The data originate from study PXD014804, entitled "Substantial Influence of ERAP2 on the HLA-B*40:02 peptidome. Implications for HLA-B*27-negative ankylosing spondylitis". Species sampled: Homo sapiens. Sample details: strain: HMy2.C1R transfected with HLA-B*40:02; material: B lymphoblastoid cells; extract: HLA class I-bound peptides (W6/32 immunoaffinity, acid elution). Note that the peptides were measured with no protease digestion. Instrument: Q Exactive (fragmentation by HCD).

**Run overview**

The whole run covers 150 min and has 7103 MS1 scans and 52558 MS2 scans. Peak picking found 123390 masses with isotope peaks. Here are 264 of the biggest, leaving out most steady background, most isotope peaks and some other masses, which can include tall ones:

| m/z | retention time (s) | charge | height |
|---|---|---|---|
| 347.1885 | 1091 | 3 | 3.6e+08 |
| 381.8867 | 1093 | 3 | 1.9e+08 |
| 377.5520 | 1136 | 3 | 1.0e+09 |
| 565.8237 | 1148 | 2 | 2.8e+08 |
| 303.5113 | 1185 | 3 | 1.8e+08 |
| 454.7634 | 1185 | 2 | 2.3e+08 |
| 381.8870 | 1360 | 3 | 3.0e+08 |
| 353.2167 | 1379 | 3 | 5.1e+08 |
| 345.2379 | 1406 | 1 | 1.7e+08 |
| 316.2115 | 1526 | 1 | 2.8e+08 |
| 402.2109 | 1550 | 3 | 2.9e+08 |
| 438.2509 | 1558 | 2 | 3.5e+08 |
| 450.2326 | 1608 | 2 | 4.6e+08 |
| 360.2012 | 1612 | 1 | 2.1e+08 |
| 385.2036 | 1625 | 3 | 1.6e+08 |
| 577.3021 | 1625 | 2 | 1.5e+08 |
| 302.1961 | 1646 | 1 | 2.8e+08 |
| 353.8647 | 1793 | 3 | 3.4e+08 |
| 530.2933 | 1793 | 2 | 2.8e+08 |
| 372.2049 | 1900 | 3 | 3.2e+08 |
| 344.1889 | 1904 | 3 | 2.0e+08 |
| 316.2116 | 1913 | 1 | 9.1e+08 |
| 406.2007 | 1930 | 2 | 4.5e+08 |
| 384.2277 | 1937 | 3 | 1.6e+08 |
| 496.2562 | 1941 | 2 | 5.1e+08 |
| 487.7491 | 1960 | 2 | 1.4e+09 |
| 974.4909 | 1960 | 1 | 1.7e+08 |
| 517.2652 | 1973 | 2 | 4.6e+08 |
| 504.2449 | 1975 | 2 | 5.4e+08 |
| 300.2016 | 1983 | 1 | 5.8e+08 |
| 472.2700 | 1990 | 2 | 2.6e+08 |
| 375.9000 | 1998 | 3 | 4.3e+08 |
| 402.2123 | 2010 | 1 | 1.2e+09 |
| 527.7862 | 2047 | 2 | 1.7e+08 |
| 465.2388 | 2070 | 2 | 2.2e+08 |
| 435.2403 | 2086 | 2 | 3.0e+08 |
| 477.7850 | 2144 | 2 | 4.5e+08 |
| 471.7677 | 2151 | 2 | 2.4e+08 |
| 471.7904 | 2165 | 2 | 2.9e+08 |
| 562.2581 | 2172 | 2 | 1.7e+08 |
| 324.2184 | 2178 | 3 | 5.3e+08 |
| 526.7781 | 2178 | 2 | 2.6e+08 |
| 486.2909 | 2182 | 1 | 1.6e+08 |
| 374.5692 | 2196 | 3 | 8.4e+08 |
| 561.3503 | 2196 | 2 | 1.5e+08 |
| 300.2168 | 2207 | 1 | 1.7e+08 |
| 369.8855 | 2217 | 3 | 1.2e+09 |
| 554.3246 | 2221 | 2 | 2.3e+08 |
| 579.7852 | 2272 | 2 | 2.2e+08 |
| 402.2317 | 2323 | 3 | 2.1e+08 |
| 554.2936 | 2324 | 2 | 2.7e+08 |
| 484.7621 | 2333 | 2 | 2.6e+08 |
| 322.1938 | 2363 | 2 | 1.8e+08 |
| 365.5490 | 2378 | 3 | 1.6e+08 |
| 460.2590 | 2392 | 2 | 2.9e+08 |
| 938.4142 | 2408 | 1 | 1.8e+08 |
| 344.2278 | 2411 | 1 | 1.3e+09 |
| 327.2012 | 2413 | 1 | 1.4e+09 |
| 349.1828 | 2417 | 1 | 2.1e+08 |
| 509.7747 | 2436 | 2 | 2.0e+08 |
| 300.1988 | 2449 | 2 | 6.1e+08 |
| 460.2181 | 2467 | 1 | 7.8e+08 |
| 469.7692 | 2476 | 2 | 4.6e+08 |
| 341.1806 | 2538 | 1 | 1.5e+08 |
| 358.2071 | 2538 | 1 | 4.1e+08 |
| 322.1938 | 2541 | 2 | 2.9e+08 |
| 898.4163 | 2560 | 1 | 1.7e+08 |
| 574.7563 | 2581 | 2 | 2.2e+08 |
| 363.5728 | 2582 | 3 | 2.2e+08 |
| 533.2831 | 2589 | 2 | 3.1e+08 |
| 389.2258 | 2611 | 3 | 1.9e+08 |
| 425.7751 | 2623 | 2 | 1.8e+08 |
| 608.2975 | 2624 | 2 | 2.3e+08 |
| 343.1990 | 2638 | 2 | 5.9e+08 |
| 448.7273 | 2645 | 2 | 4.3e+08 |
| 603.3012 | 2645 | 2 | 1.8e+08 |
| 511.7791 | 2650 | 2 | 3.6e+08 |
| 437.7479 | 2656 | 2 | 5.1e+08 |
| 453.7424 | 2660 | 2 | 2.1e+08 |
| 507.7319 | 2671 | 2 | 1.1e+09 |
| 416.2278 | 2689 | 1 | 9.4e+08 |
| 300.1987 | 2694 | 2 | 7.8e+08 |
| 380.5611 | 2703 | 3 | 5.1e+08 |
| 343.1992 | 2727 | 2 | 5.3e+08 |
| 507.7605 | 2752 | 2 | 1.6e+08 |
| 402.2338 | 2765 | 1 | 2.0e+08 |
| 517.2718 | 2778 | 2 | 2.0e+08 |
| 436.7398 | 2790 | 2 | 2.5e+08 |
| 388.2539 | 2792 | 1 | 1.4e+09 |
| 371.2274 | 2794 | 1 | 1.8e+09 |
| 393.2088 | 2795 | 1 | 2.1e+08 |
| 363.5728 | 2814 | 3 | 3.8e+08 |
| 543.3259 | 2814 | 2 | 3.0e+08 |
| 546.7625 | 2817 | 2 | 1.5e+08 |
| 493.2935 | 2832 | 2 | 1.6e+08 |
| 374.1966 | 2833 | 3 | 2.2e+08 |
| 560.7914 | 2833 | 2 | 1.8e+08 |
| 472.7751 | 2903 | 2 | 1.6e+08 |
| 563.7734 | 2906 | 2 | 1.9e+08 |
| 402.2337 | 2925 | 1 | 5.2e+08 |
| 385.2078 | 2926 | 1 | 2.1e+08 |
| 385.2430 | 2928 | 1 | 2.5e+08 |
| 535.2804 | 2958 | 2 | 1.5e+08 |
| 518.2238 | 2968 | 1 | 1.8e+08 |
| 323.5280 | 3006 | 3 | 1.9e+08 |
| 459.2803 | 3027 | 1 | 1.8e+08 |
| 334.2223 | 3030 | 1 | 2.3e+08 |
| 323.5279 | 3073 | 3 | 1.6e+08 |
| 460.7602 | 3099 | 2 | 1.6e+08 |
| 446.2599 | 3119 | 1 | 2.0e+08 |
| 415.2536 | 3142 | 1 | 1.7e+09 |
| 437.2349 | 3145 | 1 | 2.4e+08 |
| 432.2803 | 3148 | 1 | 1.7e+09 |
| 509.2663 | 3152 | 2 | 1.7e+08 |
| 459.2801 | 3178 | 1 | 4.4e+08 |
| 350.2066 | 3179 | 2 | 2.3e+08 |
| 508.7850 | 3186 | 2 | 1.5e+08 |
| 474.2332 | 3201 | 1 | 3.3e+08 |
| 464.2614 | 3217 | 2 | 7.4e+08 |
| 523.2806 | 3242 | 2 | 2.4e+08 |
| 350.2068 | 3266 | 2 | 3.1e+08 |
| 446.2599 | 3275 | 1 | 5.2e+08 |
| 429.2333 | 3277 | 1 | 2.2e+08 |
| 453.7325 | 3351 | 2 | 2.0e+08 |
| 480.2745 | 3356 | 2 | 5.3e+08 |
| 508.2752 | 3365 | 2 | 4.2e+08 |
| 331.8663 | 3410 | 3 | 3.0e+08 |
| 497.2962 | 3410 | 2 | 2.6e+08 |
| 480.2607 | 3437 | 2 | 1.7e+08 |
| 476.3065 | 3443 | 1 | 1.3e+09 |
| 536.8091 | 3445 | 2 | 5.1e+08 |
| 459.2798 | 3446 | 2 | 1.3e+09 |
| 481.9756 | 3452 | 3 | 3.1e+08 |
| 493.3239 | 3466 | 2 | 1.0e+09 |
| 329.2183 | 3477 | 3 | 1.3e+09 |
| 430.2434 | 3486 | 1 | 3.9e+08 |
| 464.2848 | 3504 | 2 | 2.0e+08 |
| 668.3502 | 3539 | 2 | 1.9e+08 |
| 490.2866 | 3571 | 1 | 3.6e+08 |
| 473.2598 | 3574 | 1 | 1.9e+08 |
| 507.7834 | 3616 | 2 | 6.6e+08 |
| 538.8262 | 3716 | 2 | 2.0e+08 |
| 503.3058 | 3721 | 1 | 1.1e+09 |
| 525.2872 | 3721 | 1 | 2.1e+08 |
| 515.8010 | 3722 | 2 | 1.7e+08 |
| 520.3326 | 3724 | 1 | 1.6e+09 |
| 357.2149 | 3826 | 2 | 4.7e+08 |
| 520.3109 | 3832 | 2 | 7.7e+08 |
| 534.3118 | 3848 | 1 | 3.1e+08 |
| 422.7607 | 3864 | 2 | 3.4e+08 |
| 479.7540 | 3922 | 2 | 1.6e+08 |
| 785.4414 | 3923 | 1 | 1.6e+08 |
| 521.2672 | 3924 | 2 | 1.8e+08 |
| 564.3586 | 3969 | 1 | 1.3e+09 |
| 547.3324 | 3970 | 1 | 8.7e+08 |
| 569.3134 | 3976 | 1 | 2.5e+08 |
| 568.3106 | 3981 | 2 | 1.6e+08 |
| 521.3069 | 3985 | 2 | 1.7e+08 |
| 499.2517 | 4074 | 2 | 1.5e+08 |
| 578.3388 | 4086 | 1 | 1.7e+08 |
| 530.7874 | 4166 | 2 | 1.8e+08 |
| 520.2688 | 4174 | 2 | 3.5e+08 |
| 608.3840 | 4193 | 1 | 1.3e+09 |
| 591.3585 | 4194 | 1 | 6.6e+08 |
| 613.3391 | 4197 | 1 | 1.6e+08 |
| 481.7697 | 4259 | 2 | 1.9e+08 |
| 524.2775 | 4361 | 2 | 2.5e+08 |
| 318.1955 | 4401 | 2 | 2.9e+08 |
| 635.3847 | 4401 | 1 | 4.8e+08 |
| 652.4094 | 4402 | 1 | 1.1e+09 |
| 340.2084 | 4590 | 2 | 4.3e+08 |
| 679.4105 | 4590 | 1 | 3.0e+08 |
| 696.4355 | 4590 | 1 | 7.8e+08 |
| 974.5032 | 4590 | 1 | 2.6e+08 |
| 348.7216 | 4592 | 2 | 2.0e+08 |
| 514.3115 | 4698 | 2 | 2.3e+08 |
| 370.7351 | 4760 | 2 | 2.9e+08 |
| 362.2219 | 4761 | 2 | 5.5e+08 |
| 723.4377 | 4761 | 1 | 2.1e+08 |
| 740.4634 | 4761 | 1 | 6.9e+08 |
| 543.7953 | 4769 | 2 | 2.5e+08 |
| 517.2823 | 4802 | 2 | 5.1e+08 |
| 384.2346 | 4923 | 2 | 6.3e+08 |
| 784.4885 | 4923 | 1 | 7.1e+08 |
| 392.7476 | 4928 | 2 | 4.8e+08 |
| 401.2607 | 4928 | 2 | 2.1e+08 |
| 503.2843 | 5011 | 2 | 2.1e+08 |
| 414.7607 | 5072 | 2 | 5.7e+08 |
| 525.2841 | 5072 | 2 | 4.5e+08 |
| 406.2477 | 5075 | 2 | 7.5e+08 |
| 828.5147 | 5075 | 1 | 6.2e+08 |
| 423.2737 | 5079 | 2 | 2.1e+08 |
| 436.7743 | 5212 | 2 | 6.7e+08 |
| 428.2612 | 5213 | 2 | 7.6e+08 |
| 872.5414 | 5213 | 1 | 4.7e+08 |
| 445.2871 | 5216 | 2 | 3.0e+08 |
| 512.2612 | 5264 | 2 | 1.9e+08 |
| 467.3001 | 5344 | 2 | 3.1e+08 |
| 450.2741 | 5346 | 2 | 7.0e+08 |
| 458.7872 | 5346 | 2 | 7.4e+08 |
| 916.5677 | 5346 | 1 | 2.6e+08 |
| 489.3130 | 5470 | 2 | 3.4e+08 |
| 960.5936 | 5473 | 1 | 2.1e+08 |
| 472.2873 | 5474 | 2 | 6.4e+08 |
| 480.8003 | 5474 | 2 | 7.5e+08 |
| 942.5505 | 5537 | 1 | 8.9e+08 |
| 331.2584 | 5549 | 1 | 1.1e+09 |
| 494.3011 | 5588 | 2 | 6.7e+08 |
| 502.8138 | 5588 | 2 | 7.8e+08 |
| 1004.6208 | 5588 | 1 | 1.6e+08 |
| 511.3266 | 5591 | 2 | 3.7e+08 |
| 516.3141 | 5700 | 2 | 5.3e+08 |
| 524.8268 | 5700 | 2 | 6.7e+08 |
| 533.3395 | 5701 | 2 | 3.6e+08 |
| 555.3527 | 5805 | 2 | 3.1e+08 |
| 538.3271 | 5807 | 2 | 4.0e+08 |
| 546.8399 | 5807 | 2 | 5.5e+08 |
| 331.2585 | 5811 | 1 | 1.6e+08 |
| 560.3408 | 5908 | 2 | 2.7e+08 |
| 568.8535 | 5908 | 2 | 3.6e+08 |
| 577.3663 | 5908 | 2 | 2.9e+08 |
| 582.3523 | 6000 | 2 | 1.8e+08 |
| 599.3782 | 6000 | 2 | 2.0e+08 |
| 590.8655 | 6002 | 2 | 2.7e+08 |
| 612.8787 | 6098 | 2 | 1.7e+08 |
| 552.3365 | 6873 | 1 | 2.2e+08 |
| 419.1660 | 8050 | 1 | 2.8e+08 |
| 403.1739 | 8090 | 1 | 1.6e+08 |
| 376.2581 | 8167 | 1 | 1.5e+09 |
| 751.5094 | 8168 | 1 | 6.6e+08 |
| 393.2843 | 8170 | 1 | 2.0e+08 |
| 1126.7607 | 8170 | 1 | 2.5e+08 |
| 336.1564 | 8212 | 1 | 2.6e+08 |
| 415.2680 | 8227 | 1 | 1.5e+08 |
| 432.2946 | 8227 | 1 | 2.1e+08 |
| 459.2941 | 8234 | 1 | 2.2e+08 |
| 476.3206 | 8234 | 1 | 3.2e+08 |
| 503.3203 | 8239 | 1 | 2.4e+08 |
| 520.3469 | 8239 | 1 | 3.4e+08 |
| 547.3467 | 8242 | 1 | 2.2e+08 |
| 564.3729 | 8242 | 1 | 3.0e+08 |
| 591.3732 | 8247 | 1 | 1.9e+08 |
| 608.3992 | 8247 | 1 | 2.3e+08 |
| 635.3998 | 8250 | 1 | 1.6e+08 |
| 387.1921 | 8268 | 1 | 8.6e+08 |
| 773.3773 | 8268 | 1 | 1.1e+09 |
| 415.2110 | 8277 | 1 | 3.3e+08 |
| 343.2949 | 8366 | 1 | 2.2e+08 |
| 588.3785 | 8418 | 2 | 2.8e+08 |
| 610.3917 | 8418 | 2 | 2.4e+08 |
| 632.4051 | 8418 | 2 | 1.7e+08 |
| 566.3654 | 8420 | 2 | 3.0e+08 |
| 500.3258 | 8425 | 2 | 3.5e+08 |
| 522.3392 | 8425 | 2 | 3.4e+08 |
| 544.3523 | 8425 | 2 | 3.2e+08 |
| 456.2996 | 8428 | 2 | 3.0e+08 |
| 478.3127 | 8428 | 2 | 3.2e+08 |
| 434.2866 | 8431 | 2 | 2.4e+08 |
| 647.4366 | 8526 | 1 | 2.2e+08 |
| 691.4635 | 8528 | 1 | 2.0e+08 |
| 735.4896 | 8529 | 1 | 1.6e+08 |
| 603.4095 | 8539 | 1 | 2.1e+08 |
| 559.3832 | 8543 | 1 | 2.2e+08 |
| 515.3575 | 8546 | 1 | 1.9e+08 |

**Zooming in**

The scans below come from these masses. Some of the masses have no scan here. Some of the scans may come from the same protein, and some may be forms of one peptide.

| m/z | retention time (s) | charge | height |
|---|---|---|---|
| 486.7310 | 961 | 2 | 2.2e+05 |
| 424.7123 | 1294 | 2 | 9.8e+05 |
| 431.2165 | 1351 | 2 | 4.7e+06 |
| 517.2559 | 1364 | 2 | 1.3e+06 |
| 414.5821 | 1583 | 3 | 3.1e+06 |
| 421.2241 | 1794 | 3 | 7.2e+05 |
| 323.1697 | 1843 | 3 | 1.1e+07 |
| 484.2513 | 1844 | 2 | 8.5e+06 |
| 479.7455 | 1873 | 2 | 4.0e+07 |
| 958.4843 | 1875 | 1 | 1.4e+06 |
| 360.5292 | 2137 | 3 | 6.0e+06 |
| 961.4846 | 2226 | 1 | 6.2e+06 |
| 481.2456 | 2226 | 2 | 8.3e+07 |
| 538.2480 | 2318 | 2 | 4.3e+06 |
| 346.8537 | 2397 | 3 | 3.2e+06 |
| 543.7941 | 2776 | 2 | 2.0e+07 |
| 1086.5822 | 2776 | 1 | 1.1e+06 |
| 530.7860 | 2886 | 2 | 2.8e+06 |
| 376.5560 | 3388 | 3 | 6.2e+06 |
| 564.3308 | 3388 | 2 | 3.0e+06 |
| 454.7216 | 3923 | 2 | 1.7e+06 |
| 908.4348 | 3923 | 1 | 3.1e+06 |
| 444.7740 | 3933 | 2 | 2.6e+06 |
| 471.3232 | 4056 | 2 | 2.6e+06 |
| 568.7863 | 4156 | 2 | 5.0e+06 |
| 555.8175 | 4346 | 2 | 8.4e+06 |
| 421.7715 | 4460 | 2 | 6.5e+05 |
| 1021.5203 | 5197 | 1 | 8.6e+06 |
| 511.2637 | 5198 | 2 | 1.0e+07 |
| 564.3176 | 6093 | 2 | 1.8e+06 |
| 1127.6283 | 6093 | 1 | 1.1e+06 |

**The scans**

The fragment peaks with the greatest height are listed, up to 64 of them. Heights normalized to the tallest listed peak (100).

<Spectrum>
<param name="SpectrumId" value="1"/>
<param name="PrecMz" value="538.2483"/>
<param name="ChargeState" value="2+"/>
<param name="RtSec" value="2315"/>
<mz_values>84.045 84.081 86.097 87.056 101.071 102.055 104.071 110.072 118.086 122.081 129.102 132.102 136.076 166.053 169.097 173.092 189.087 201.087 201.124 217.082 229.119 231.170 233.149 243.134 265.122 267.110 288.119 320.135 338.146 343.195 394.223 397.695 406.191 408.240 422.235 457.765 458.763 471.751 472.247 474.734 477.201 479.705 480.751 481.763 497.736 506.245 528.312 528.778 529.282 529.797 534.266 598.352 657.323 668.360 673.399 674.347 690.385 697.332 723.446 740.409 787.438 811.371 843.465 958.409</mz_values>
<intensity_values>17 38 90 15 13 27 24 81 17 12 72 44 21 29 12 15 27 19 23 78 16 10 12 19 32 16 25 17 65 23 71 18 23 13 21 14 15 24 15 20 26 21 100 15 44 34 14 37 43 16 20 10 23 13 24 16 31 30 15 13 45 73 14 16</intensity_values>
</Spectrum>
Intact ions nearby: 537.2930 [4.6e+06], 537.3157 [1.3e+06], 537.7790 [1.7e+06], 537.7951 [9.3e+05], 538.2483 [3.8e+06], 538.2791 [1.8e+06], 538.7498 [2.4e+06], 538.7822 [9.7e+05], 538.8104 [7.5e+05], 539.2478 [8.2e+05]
Candidate peptides:
1) AEHPVYNM(+15.99)V [99%]
Peak labels: y1 (118.086), y2 (265.122), b2 (201.087), b3 (338.146), b5 (534.266), b6 (697.332), b7 (811.371), b7 2+ (406.191), b8 (958.409), b8 2+ (479.705), y2-CH4SO (201.124), y6-CH4SO (674.347), b3-H2O (320.135), a2 (173.092), p-CH4SO 2+ (506.245), immonium E-H2O (84.045), immonium N (87.056), immonium E (102.055), immonium H (110.072), immonium Y (136.076)

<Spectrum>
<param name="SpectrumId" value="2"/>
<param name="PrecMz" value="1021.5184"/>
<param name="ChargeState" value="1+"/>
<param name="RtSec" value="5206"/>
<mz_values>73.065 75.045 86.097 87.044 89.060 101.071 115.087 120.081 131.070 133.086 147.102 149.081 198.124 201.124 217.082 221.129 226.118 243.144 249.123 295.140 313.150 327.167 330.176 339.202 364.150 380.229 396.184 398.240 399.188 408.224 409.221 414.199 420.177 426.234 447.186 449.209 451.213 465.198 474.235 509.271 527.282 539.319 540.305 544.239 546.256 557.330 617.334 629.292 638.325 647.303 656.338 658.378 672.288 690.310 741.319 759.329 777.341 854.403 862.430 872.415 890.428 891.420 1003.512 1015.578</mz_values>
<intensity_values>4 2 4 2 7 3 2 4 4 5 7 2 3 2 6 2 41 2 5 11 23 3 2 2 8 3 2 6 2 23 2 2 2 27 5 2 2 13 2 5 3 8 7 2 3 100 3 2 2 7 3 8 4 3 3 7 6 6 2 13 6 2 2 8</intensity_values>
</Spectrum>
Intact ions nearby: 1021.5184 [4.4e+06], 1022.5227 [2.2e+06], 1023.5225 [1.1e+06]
Candidate peptides:
1) SEFTPQSIL [99%]
Peak labels: y5 (557.330), y6 (658.378), b2 (217.082), b3 (364.150), b4 (465.198), b6 (690.310), b7 (777.341), b8 (890.428), y5-H2O (539.319), y5-NH3 (540.305), b4-H2O (447.186), b5-H2O (544.239), b7-H2O (759.329), b8-H2O (872.415), a8 (862.430), p-H2O (1003.512), internal PQ-CO (198.124), internal SI (201.124), internal FT-CO (221.129), internal PQ (226.118), internal FT (249.123), internal PQS-H2O (295.140), internal PQS (313.150), internal TPQ (327.167), internal TPQS (414.199), internal PQSI (426.234), internal FTPQ (474.235), immonium L/I (86.097), immonium Q (101.071), immonium F (120.081)

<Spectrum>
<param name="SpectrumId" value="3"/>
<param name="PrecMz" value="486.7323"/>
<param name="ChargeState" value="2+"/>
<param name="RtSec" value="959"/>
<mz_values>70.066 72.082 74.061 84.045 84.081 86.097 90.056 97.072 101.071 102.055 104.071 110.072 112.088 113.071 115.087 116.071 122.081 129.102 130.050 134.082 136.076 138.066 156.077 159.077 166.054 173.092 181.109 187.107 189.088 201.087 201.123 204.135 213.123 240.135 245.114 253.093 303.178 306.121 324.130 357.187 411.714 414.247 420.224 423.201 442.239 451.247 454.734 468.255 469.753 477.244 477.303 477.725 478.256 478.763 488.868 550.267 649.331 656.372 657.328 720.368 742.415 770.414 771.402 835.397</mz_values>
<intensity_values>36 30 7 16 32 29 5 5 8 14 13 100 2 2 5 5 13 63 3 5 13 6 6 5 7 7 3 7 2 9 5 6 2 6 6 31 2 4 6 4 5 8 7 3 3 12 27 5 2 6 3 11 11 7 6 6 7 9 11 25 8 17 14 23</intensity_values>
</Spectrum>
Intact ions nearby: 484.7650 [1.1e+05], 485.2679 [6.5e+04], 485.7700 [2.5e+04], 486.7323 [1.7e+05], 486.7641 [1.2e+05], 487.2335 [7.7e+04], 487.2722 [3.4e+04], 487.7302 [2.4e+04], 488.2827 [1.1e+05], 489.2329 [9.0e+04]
Candidate peptides:
1) HDAVVREM(+15.99) [99%]
Peak labels: y1 (166.054), y4 (550.267), y5 (649.331), y6 (720.368), y7 (835.397), b2 (253.093), b3 (324.130), b4 (423.201), y6-CH4SO (656.372), y7-CH4SO (771.402), b3-H2O (306.121), p-CH4SO 2+ (454.734), p-H2O 2+ (477.725), immonium V (72.082), immonium E-H2O (84.045), immonium E (102.055), immonium H (110.072), immonium R-NH3 (112.088)

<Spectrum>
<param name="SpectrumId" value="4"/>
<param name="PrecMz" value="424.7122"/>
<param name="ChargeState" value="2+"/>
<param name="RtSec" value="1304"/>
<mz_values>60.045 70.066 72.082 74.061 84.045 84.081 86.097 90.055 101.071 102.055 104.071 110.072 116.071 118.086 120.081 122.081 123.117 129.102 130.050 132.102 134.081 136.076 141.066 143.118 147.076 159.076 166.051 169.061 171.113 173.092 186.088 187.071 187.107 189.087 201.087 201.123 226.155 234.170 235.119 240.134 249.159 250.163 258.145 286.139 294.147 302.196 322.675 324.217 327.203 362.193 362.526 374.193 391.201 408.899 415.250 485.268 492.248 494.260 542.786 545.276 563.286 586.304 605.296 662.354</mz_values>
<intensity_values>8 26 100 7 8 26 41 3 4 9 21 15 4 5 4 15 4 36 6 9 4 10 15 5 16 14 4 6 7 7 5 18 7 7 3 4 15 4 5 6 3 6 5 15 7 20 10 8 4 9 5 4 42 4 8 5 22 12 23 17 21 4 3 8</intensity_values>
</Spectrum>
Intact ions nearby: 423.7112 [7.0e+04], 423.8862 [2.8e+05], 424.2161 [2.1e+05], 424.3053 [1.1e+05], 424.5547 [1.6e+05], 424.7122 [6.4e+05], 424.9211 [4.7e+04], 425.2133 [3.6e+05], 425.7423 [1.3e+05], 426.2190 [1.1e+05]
Candidate peptides:
1) ADVATPKM(+15.99) [99%]
Peak labels: y1 (166.051), y2 (294.147), y3 (391.201), y4 (492.248), y5 (563.286), y6 (662.354), b2 (187.071), b3 (286.139), y1-CH4SO (102.055), y3-CH4SO (327.203), y5-H2O (545.276), y6-H2O 2+ (322.675), b2-H2O (169.061), a2 (159.076), a3 (258.145), internal VA-CO (143.118), internal VA (171.113), internal AT (173.092), internal PK (226.155), immonium P (70.066), immonium V (72.082), immonium T (74.061), immonium K-NH3 (84.081)

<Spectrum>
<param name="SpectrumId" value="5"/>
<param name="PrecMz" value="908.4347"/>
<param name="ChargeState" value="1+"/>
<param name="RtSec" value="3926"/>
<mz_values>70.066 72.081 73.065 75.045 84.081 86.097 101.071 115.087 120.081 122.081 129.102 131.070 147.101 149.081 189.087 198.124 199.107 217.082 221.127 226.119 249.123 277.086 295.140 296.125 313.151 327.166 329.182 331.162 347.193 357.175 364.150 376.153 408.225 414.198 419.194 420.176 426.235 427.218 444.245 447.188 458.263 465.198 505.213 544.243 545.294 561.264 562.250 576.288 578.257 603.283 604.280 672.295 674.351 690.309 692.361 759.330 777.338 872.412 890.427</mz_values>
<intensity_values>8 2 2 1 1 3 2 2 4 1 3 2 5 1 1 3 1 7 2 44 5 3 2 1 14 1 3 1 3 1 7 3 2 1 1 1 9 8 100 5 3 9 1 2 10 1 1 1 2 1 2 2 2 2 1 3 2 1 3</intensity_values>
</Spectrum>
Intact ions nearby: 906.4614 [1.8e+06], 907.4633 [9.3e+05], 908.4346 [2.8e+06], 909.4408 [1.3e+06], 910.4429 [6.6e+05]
Against scan 2, this peptide measures about 113.08 Da lighter. The peaks in common include scan 2's b2, b3, b4, b6 and b7. Moved by the same mass: scan 2's y5 to 444.245 (y4 here), y6 to 545.294 (y5 here).
Candidate peptides:
1) SEFTPQSI [99%]
Peak labels: y3 (347.193), y4 (444.245), y5 (545.294), y6 (692.361), b2 (217.082), b3 (364.150), b4 (465.198), b5 (562.250), b6 (690.309), b7 (777.338), y3-H2O (329.182), y4-H2O (426.235), y4-NH3 (427.218), y6-H2O (674.351), b4-H2O (447.188), b5-H2O (544.243), b6-H2O (672.295), b7-H2O (759.330), a2 (189.087), p-H2O (890.427), internal PQ-CO (198.124), internal TP (199.107), internal FT-CO (221.127), internal PQ (226.119), internal FT (249.123), internal PQS-H2O (295.140), internal PQS (313.151), internal TPQ (327.166), internal TPQS (414.198), immonium P (70.066), immonium L/I (86.097), immonium Q (101.071), immonium F (120.081)

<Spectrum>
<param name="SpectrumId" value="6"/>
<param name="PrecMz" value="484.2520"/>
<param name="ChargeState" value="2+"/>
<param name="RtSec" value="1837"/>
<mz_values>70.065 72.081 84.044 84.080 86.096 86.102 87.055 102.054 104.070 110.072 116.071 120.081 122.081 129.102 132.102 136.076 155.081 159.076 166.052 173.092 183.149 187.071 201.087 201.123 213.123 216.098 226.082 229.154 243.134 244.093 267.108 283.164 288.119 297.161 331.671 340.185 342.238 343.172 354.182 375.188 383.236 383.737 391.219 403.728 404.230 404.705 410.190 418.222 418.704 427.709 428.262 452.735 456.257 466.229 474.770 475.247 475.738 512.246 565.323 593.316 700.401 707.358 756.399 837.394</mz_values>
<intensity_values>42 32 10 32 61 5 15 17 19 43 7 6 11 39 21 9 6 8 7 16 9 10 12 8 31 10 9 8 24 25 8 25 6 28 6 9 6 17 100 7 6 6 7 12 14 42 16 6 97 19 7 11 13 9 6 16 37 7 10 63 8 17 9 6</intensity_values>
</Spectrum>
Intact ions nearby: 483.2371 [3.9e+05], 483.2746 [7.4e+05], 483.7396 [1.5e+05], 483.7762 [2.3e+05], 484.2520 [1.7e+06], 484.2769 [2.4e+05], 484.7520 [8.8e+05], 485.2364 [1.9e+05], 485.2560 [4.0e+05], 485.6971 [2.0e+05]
Candidate peptides:
1) ADRIHNEL [99%]
Peak labels: y1 (132.102), y3 (375.188), y4 (512.246), y6 2+ (391.219), b2 (187.071), b3 (343.172), b4 (456.257), b5 (593.316), b5 2+ (297.161), b6 (707.358), b6 2+ (354.182), b7 2+ (418.704), y2-H2O (243.134), b7-NH3 2+ (410.190), a2 (159.076), a4 (428.262), a5 (565.323), p-H2O 2+ (475.247), p-NH3 2+ (475.738), internal NE-CO (216.098), internal NE-H2O (226.082), internal NE (244.093), immonium E-H2O (84.044), immonium L/I (86.096), immonium N (87.055), immonium E (102.054), immonium H (110.072)

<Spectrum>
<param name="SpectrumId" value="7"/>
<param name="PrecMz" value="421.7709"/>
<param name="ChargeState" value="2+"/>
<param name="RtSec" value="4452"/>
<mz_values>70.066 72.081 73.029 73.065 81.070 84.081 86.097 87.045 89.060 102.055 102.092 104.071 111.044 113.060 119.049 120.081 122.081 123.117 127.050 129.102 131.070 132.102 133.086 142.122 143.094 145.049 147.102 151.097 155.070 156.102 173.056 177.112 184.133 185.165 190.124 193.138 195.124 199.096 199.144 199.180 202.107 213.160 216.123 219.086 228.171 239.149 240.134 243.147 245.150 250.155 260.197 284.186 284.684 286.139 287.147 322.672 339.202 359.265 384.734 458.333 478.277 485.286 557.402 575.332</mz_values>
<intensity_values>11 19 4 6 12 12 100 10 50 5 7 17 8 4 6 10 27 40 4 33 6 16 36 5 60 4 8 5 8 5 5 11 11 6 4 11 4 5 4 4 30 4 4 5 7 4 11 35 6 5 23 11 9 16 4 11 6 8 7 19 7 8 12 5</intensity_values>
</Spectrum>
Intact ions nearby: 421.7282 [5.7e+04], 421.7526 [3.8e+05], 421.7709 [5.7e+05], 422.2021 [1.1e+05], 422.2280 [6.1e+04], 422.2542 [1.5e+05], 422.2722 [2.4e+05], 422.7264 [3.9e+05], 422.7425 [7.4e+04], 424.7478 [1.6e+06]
Candidate peptides:
1) GDLVVVKL [99%]
Peak labels: y1 (132.102), y2 (260.197), y3 (359.265), y4 (458.333), y5 (557.402), b2 (173.056), b3 (286.139), immonium V (72.081), immonium K-NH3 (84.081), immonium L/I (86.097)

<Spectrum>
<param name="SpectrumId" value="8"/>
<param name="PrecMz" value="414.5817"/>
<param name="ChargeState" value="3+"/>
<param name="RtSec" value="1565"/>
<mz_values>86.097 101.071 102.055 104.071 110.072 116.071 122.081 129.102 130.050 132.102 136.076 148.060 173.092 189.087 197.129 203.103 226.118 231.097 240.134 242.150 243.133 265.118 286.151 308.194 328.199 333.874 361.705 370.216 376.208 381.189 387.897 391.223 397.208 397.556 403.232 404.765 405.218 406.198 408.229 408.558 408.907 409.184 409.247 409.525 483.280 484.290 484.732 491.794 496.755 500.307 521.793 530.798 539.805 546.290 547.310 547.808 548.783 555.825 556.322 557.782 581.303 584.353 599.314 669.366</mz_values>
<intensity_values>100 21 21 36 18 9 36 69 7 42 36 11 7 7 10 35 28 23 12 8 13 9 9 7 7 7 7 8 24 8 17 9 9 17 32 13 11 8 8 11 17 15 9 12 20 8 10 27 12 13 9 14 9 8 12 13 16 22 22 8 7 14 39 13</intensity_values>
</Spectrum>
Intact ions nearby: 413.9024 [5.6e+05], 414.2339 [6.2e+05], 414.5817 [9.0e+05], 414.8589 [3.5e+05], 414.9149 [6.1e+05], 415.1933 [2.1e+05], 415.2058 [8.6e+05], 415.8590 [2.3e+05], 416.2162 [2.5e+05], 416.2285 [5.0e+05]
Candidate peptides:
1) KEAKQRLQQL [60%]
Peak labels: y1 (132.102), b8 2+ (491.794), b9 2+ (555.825), y2-H2O (242.150), y2-NH3 (243.133), y8-NH3 2+ (484.290), b2-H2O (240.134), b8-NH3 2+ (483.280), b9-NH3 2+ (547.310), p-NH3 3+ (408.907), internal AKQ (328.199), immonium L/I (86.097), immonium Q (101.071), immonium E (102.055), b9-NH3 2+ M+1 (547.808), b9 2+ M+1 (556.322)

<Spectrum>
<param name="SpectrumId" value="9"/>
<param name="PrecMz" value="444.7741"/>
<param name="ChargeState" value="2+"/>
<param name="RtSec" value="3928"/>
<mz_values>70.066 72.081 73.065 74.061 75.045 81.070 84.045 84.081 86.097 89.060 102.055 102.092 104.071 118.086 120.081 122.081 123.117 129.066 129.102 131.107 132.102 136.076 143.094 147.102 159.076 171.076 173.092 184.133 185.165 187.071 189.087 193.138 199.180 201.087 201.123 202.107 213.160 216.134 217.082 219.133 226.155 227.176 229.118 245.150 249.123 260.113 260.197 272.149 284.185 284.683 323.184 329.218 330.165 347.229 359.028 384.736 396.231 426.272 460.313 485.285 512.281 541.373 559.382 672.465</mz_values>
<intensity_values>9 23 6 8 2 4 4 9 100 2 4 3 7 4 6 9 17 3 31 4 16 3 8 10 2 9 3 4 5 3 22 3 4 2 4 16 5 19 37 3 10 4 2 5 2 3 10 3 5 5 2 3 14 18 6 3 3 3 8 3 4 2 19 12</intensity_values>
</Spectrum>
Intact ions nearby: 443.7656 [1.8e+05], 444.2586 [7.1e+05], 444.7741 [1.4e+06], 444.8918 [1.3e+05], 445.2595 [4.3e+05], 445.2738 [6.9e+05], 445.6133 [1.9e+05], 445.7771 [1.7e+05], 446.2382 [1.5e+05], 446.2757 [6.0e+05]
Candidate peptides:
1) SELVISKI [60%]
2) TDILVSKI [40%]
The fragments do not clearly separate these candidates.
Peak labels for the leading candidate: y1 (132.102), y2 (260.197), y3 (347.229), y4 (460.313), y5 (559.382), y6 (672.465), b2 (217.082), b3 (330.165), y3-H2O (329.218), y5-H2O (541.373), a2 (189.087), internal LV-CO (185.165), internal IS (201.123), internal LV (213.160), internal SK (216.134), immonium V (72.081), immonium E-H2O (84.045), immonium K-NH3 (84.081), immonium L/I (86.097), immonium E (102.055)

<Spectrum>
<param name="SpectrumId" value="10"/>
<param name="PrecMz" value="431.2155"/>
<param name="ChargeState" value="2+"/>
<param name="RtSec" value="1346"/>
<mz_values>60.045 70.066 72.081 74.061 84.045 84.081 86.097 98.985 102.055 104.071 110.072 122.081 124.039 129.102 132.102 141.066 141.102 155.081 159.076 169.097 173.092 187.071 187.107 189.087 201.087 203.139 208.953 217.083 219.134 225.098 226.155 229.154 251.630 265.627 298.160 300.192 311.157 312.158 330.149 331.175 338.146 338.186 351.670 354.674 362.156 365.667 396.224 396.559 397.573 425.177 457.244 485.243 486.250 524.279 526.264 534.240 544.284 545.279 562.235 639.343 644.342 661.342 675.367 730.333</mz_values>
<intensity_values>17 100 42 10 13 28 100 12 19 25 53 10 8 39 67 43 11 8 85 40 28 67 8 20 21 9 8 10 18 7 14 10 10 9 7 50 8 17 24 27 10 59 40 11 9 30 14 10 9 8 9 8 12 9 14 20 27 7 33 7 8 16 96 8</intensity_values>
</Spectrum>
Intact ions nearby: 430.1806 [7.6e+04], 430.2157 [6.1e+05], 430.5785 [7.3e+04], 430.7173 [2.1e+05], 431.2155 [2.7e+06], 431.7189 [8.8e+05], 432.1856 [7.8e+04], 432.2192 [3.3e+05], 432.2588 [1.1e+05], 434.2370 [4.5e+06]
Candidate peptides:
1) AEHSHPAL [99%]
Peak labels: y1 (132.102), y2 (203.139), y3 (300.192), y5 (524.279), y6 (661.342), y6 2+ (331.175), b2 (201.087), b3 (338.146), b4 (425.177), b5 (562.235), b6 2+ (330.149), b7 (730.333), b7 2+ (365.667), a2 (173.092), a5 (534.240), internal HSH (362.156), immonium S (60.045), immonium P (70.066), immonium E-H2O (84.045), immonium L/I (86.097), immonium E (102.055), immonium H (110.072)

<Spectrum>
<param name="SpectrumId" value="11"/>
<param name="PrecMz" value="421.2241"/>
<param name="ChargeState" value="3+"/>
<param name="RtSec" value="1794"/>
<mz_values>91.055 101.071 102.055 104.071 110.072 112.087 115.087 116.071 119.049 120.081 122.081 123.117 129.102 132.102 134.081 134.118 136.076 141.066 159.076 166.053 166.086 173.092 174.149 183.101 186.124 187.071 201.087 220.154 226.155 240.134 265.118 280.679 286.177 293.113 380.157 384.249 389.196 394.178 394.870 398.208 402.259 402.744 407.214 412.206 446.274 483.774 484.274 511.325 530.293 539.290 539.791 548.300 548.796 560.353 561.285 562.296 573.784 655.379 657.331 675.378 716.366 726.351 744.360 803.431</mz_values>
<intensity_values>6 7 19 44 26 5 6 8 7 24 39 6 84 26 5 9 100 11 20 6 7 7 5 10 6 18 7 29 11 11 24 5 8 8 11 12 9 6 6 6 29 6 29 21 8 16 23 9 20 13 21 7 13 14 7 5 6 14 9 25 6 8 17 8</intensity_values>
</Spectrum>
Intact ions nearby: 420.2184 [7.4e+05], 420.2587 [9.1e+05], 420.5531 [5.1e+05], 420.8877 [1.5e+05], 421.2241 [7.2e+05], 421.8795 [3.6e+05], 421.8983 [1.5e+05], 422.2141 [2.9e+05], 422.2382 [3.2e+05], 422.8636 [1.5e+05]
Candidate peptides: not identified

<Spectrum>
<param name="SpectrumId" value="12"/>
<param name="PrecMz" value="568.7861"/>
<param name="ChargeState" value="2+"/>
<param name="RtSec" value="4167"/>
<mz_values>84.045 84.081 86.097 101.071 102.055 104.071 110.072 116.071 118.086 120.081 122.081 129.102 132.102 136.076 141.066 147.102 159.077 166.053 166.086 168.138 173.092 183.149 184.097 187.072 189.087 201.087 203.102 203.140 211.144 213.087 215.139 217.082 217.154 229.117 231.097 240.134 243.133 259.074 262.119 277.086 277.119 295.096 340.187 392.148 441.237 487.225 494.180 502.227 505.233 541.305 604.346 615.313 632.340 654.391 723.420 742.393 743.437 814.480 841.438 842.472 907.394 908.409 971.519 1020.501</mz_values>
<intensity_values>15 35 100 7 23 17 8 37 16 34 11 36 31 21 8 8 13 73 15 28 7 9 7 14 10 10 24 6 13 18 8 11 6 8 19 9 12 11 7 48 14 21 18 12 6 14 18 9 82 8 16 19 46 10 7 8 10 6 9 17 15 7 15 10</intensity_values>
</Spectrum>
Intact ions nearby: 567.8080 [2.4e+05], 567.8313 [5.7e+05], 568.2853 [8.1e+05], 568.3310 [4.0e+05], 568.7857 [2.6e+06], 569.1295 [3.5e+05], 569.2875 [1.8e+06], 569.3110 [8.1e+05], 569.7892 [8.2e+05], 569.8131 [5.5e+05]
Candidate peptides:
1) KEFNIPLEM(+15.99) [90%]
Peak labels: y1 (166.053), y2 (295.096), y4 (505.233), b5 (632.340), b7 (842.472), b8 (971.519), y2-CH4SO (231.097), y2-H2O (277.086), y4-CH4SO (441.237), y4-H2O (487.225), b2-H2O (240.134), b4-NH3 (502.227), b5-NH3 (615.313), a5 (604.346), a7 (814.480), internal IP-CO (183.149), internal IP (211.144), internal LE-CO (215.139), internal LE (243.133), internal FN (262.119), internal EF (277.119), internal PLE (340.187), immonium E-H2O (84.045), immonium K-NH3 (84.081), immonium L/I (86.097), immonium E (102.055), immonium F (120.081)

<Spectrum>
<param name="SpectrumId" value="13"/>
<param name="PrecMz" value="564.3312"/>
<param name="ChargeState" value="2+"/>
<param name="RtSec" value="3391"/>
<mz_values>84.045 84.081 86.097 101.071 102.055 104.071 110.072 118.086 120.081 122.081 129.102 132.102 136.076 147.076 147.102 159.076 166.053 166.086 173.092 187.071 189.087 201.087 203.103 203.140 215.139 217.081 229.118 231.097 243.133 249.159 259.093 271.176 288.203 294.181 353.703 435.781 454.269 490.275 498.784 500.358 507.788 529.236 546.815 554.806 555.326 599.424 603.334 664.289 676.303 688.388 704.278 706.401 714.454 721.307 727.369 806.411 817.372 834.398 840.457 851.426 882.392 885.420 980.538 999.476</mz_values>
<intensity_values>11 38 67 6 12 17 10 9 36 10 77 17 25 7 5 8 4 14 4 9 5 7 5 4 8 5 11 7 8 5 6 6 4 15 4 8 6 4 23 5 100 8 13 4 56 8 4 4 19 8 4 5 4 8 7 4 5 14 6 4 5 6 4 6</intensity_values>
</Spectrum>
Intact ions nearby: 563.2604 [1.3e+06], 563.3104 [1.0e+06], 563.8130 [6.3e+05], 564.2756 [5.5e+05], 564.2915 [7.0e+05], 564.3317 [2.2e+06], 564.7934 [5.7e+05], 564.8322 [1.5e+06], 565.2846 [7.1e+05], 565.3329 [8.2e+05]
Candidate peptides:
1) QERDVVIRL [99%]
Peak labels: y1 (132.102), y2 (288.203), y4 (500.358), y5 (599.424), y6 (714.454), y7 2+ (435.781), b4 (529.236), b6 (727.369), b7 (840.457), b8 2+ (498.784), y2-NH3 (271.176), b8-NH3 2+ (490.275), a1 (101.071), p-H2O 2+ (555.326), immonium E-H2O (84.045), immonium L/I (86.097), immonium E (102.055)

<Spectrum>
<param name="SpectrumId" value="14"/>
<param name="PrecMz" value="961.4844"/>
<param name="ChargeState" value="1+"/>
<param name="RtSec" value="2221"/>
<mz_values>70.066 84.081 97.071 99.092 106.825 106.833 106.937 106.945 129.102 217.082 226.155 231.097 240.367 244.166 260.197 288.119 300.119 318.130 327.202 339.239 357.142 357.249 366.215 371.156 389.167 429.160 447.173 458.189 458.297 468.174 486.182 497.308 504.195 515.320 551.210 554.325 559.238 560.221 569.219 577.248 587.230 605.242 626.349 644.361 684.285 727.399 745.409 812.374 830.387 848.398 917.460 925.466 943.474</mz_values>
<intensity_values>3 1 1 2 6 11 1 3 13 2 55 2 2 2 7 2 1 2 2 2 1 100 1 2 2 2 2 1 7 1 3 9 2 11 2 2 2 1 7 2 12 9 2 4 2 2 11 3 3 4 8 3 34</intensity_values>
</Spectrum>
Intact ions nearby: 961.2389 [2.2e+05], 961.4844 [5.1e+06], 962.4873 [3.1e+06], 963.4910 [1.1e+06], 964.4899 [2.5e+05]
Candidate peptides:
1) SETEGTPKL [99%]
Peak labels: y2 (260.197), y3 (357.249), y4 (458.297), y5 (515.320), y6 (644.361), y7 (745.409), b2 (217.082), b3 (318.130), b4 (447.173), b5 (504.195), b6 (605.242), b8 (830.387), y3-H2O (339.239), y5-H2O (497.308), y6-H2O (626.349), y7-H2O (727.399), b4-H2O (429.160), b5-H2O (486.182), b6-H2O (587.230), b7-H2O (684.285), b8-H2O (812.374), a6 (577.248), p-H2O (943.474), internal PK (226.155), internal ET (231.097), internal TEG (288.119), internal TPK (327.202), internal TEGT (389.167), immonium P (70.066), immonium K-NH3 (84.081)

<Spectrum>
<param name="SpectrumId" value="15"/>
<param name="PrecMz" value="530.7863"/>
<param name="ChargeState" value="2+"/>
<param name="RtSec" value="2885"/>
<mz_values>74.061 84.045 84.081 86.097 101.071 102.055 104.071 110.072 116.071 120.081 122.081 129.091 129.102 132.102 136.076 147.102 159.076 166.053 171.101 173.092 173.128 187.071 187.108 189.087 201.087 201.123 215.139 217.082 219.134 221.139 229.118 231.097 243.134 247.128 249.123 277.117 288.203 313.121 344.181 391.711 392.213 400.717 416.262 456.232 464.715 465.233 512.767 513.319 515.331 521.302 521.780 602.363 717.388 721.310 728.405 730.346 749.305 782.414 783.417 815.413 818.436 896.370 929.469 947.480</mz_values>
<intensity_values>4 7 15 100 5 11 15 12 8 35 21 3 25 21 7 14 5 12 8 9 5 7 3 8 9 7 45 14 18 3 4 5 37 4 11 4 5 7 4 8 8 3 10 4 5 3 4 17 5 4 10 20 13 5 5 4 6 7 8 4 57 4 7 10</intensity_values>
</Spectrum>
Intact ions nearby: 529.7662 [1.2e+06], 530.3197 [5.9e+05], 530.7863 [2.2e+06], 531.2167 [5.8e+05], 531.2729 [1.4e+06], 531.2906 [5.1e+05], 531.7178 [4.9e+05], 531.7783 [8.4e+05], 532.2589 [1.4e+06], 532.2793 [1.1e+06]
Candidate peptides:
1) LETDSVQRL [99%]
Peak labels: y1 (132.102), y2 (288.203), y3 (416.262), y4 (515.331), y5 (602.363), y6 (717.388), y7 (818.436), y8 (947.480), b2 (243.134), b3 (344.181), b8 (929.469), y7-H2O 2+ (400.717), b8-H2O 2+ (456.232), a2 (215.139), p-H2O 2+ (521.780), internal SV (187.108), internal TD-CO (189.087), internal TD (217.082), internal ET (231.097), immonium T (74.061), immonium E-H2O (84.045), immonium L/I (86.097), immonium Q (101.071), immonium E (102.055)

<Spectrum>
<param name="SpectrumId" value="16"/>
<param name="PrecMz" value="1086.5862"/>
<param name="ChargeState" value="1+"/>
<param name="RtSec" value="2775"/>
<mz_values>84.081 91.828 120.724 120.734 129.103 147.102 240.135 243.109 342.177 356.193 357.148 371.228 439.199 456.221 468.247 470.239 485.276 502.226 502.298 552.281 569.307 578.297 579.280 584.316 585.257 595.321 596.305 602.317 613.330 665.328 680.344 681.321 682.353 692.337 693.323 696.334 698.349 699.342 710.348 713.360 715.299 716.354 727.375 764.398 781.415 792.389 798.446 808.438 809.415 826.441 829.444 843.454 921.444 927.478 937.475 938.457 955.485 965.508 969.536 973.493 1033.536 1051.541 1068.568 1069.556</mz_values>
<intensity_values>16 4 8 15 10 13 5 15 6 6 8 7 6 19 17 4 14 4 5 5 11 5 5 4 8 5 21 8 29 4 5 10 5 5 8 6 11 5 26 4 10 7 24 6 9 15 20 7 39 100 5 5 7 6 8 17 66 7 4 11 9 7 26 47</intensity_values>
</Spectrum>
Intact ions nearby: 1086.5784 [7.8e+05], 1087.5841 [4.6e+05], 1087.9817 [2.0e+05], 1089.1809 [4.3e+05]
Candidate peptides:
1) KEINQNVEI [90%]
Peak labels: y5 (602.317), y6 (716.354), y7 (829.444), b3 (371.228), b4 (485.276), b5 (613.330), b6 (727.375), b7 (826.441), b8 (955.485), y6-H2O (698.349), b4-NH3 (468.247), b5-H2O (595.321), b5-NH3 (596.305), b6-NH3 (710.348), b7-H2O (808.438), b7-NH3 (809.415), b8-H2O (937.475), b8-NH3 (938.457), a7 (798.446), p-H2O (1068.568), p-NH3 (1069.556), internal NQ (243.109), internal QNV (342.177), internal INQ (356.193), internal NQNV (456.221), internal INQN (470.239), immonium K-NH3 (84.081)

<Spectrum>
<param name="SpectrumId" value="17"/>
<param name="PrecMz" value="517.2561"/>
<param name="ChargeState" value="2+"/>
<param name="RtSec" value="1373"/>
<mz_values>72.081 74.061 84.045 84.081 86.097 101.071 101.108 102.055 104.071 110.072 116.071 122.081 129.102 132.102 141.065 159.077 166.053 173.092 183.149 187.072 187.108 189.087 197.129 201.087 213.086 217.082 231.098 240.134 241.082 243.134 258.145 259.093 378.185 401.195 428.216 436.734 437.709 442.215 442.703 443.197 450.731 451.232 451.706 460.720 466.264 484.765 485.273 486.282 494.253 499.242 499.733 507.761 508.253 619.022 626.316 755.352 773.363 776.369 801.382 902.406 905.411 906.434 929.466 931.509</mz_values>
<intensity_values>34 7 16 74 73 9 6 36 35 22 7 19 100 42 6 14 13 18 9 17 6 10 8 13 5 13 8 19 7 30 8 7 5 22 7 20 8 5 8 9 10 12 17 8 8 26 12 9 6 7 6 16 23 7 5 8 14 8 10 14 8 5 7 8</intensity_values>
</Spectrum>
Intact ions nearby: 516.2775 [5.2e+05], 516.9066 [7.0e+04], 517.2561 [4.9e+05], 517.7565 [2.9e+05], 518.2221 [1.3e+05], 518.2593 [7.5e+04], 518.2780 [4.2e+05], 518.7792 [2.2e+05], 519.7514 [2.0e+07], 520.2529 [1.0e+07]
Candidate peptides:
1) KEEKEEEL [60%]
2) KEKEEEEL [30%]
The fragments do not clearly separate these candidates.
Peak labels for the leading candidate: y1 (132.102), y6 (776.369), y7 (905.411), b2 (258.145), b6 (773.363), b7 (902.406), b7 2+ (451.706), y2-H2O (243.134), b2-H2O (240.134), b5-H2O (626.316), b6-H2O (755.352), b6-H2O 2+ (378.185), b7-H2O 2+ (442.703), b7-NH3 2+ (443.197), a1 (101.108), p-H2O 2+ (508.253), immonium E-H2O (84.045), immonium K-NH3 (84.081), immonium L/I (86.097), immonium E (102.055)

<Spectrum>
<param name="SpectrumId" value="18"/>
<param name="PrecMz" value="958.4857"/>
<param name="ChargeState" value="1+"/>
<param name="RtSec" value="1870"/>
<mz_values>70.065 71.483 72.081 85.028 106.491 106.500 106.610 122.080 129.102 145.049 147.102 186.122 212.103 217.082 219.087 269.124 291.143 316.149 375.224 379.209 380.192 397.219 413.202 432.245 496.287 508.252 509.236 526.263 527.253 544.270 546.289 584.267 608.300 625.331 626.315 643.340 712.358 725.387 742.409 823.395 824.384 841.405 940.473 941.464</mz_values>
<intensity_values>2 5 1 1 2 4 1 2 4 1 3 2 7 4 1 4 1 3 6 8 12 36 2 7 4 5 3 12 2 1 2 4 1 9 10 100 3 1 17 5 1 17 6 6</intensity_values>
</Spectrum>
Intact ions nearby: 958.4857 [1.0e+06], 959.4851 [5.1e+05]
Candidate peptides:
1) SEVPNGKEV [99%]
Peak labels: y3 (375.224), y4 (432.245), y5 (546.289), y6 (643.340), y7 (742.409), b2 (217.082), b3 (316.149), b4 (413.202), b6 (584.267), b7 (712.358), b8 (841.405), y6-H2O (625.331), y6-NH3 (626.315), y7-NH3 (725.387), b5-H2O (509.236), b8-H2O (823.395), b8-NH3 (824.384), p-H2O (940.473), p-NH3 (941.464), internal GK (186.122), internal PN (212.103), internal PNG (269.124), internal PNGK (397.219), internal PNGKE (526.263), immonium P (70.065), immonium V (72.081)

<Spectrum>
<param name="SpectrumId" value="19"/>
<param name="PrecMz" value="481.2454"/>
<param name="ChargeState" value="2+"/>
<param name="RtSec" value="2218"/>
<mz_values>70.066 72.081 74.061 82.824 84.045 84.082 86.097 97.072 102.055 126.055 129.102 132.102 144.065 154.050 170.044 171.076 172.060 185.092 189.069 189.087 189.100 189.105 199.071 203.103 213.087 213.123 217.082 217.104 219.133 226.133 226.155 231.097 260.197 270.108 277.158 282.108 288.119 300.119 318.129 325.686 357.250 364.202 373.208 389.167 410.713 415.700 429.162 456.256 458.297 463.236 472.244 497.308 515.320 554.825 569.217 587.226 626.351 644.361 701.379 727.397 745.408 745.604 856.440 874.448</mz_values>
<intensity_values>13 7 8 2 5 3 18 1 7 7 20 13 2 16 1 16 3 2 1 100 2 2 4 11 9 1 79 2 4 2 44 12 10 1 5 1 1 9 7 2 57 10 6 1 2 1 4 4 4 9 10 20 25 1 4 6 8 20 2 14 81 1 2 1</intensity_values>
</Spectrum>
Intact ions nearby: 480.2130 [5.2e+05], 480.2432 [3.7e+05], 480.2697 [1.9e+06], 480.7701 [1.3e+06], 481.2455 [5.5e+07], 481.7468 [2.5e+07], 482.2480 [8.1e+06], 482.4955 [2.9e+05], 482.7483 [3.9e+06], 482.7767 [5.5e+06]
Same neutral mass as scan 14, at another charge and at about the same time. Shared peaks include scan 14's b2, b3, y2, y3, y4, y5, y6 and y7.
Candidate peptides:
1) SETEGTPKL [99%]
Peak labels: y1 (132.102), y2 (260.197), y3 (357.250), y4 (458.297), y5 (515.320), y6 (644.361), y7 (745.408), y7 2+ (373.208), y8 (874.448), b2 (217.082), b3 (318.129), b8 2+ (415.700), y5-H2O (497.308), y6-H2O (626.351), y7-H2O (727.397), y7-H2O 2+ (364.202), y8-H2O (856.440), b2-H2O (199.071), b3-H2O (300.119), b4-H2O (429.162), b6-H2O (587.226), a2 (189.087), p-H2O 2+ (472.244), internal ET-CO (203.103), internal ET-H2O (213.087), internal PK (226.155), internal ET (231.097), internal TEG-H2O (270.108), internal TEG (288.119), internal TEGT (389.167), immonium P (70.066), immonium T (74.061), immonium E-H2O (84.045), immonium K-NH3 (84.082), immonium L/I (86.097), immonium E (102.055)

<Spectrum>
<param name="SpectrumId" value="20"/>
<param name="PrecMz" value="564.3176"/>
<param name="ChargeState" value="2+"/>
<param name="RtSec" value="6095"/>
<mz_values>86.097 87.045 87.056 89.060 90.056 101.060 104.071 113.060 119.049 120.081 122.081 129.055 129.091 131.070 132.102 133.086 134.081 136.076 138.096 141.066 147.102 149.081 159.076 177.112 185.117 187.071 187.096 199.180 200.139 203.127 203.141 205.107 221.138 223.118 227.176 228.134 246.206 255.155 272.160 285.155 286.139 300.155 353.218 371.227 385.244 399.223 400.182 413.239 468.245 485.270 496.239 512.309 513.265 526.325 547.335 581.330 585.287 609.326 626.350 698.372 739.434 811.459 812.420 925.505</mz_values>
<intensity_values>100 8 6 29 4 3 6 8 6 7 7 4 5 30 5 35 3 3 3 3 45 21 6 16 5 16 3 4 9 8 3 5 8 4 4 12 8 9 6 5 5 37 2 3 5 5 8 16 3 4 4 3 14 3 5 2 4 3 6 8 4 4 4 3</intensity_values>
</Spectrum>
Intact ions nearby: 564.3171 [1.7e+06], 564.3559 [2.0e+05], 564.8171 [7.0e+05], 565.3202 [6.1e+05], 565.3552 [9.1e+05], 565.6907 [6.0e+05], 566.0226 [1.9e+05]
Candidate peptides:
1) GEIIIDGINIA [99%]
Peak labels: y1 (90.056), y2 (203.141), b2 (187.071), b3 (300.155), b4 (413.239), b5 (526.325), b7 (698.372), b8 (811.459), b9 (925.505), y6-NH3 (585.287), a2 (159.076), a3 (272.160), a4 (385.244), internal GIN (285.155), internal IDG (286.139), internal IIDG (399.223), internal DGIN (400.182), immonium L/I (86.097), immonium N (87.056)

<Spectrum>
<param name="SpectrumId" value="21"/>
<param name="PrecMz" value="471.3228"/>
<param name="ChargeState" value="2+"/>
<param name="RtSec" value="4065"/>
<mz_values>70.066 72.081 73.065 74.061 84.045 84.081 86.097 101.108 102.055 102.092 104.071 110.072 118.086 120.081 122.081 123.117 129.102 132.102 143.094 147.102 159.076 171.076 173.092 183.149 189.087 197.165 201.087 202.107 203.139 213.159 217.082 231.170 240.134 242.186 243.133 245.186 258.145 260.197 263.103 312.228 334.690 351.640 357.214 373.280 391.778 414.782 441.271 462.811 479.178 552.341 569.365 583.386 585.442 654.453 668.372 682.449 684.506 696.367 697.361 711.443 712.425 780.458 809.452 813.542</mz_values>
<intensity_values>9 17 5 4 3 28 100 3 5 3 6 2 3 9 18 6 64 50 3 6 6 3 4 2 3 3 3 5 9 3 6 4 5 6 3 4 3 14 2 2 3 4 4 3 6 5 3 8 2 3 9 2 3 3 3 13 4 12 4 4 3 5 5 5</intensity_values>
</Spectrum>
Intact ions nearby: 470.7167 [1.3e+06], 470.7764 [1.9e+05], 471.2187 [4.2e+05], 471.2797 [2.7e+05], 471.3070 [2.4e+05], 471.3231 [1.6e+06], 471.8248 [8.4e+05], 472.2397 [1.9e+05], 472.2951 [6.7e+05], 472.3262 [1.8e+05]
Candidate peptides:
1) KEVLVIKL [99%]
Peak labels: y1 (132.102), y2 (260.197), y3 (373.280), y6 (684.506), y7 (813.542), b2 (258.145), b3 (357.214), b5 (569.365), b6 (682.449), y2-H2O (242.186), b2-H2O (240.134), b5-NH3 (552.341), a1 (101.108), a6 (654.453), p-NH3 2+ (462.811), internal VL (213.159), internal VLV (312.228), internal EVLV (441.271), immonium V (72.081), immonium E-H2O (84.045), immonium K-NH3 (84.081), immonium L/I (86.097), immonium E (102.055)

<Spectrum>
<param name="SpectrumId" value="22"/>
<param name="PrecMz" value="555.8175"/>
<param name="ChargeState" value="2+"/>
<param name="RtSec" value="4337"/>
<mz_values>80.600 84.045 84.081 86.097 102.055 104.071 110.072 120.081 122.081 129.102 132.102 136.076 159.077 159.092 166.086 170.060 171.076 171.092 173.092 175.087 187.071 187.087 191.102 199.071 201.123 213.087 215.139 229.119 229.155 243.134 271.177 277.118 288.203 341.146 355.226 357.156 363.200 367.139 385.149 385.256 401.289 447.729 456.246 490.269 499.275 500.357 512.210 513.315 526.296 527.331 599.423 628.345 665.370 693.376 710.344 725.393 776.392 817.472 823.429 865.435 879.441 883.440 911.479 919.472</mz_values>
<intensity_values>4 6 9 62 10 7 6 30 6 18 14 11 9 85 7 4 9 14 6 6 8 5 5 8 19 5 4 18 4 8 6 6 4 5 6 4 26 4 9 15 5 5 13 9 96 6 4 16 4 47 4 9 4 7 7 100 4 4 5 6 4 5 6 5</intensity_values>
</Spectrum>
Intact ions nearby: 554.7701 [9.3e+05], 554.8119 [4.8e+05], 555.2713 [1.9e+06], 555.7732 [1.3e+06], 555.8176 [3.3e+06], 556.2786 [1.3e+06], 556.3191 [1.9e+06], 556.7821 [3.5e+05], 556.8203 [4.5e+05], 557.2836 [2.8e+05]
Compared with scan 13, the neutral mass is about 17.03 Da lighter. The peaks in common include scan 13's y1, y2, y4 and y5. Shifted by that mass, divided by the ion's charge: that scan's b4 to 512.210, b6 to 710.344, b7 to 823.429, b8 2+ to 490.269.
Candidate peptides:
1) (-17.03)-QERDVVIRL [99%]
Peak labels: y1 (132.102), y2 (288.203), y3 (401.289), y4 (500.357), y5 (599.423), b4 (512.210), b6 (710.344), b7 (823.429), b8 2+ (490.269), y2-NH3 (271.177), a1 (84.045), a2 (213.087), immonium L/I (86.097), immonium E (102.055)

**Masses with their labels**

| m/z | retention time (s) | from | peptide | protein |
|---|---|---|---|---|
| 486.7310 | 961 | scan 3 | HDAVVREM(+15.99) | REL |
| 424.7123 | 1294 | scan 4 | ADVATPKM(+15.99) | AHCTF1 |
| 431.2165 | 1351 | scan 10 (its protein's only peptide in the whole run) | AEHSHPAL | MFNG (rests on one peptide) |
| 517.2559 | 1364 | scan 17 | KEEKEEEL (uncertain) | CLSPN, if the peptide is right |
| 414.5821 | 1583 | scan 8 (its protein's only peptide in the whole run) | KEAKQRLQQL (uncertain) | TOMM7, if the peptide is right (rests on one peptide) |
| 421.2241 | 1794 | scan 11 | not assigned | - |
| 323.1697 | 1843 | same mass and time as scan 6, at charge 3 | ADRIHNEL | PI4KA |
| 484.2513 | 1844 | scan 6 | ADRIHNEL | PI4KA |
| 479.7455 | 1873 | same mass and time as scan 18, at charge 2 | SEVPNGKEV | SMARCAD1 |
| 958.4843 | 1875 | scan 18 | SEVPNGKEV | SMARCAD1 |
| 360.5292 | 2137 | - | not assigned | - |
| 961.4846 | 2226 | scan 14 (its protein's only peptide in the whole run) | SETEGTPKL | INO80E (rests on one peptide) |
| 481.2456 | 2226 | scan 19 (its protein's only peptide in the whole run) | SETEGTPKL | INO80E (rests on one peptide) |
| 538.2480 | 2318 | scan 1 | AEHPVYNM(+15.99)V | TOPBP1 |
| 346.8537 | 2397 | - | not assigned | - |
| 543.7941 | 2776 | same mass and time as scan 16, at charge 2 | KEINQNVEI | BICD2 |
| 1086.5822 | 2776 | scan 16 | KEINQNVEI | BICD2 |
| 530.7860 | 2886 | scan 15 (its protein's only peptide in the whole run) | LETDSVQRL | ADCK2 (rests on one peptide) |
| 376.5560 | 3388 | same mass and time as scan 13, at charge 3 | QERDVVIRL | SMARCAD1 |
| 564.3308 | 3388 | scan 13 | QERDVVIRL | SMARCAD1 |
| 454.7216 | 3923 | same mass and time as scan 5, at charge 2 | SEFTPQSI | AHCTF1 |
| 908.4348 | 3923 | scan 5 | SEFTPQSI | AHCTF1 |
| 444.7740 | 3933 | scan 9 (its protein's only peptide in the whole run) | SELVISKI (uncertain) | ZNF33A (or a close relative), if the peptide is right (rests on one peptide) |
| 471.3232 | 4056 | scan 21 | KEVLVIKL | SMARCAD1 |
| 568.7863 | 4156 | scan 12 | KEFNIPLEM(+15.99) | PI4KA |
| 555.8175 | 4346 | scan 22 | (-17.03)-QERDVVIRL | SMARCAD1 |
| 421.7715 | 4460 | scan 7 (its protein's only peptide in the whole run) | GDLVVVKL | DIS3L2 (rests on one peptide) |
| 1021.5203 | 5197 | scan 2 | SEFTPQSIL | AHCTF1 |
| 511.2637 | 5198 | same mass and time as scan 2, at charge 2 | SEFTPQSIL | AHCTF1 |
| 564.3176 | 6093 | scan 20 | GEIIIDGINIA | ABCC1 |
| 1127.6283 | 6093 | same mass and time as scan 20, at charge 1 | GEIIIDGINIA | ABCC1 |

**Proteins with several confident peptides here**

- Scans 2, 4 and 5: 3 peptides of Protein ELYS (AHCTF1, Q8WYP5). These scans cover residues 1195-1203 and 1760-1767 of its 2266 residues.
- Scans 6 and 12: 2 peptides of Phosphatidylinositol 4-kinase alpha (PI4KA, P42356). These scans cover residues 320-328 and 421-428 of its 2102 residues.
- Scans 13, 18, 21 and 22: 3 peptides of SWI/SNF-related matrix-associated actin-dependent regulator of chromatin subfamily A containing DEAD/H box 1 (SMARCAD1, Q9H4L7). These scans cover residues 304-312, 450-458 and 970-977 of its 1026 residues.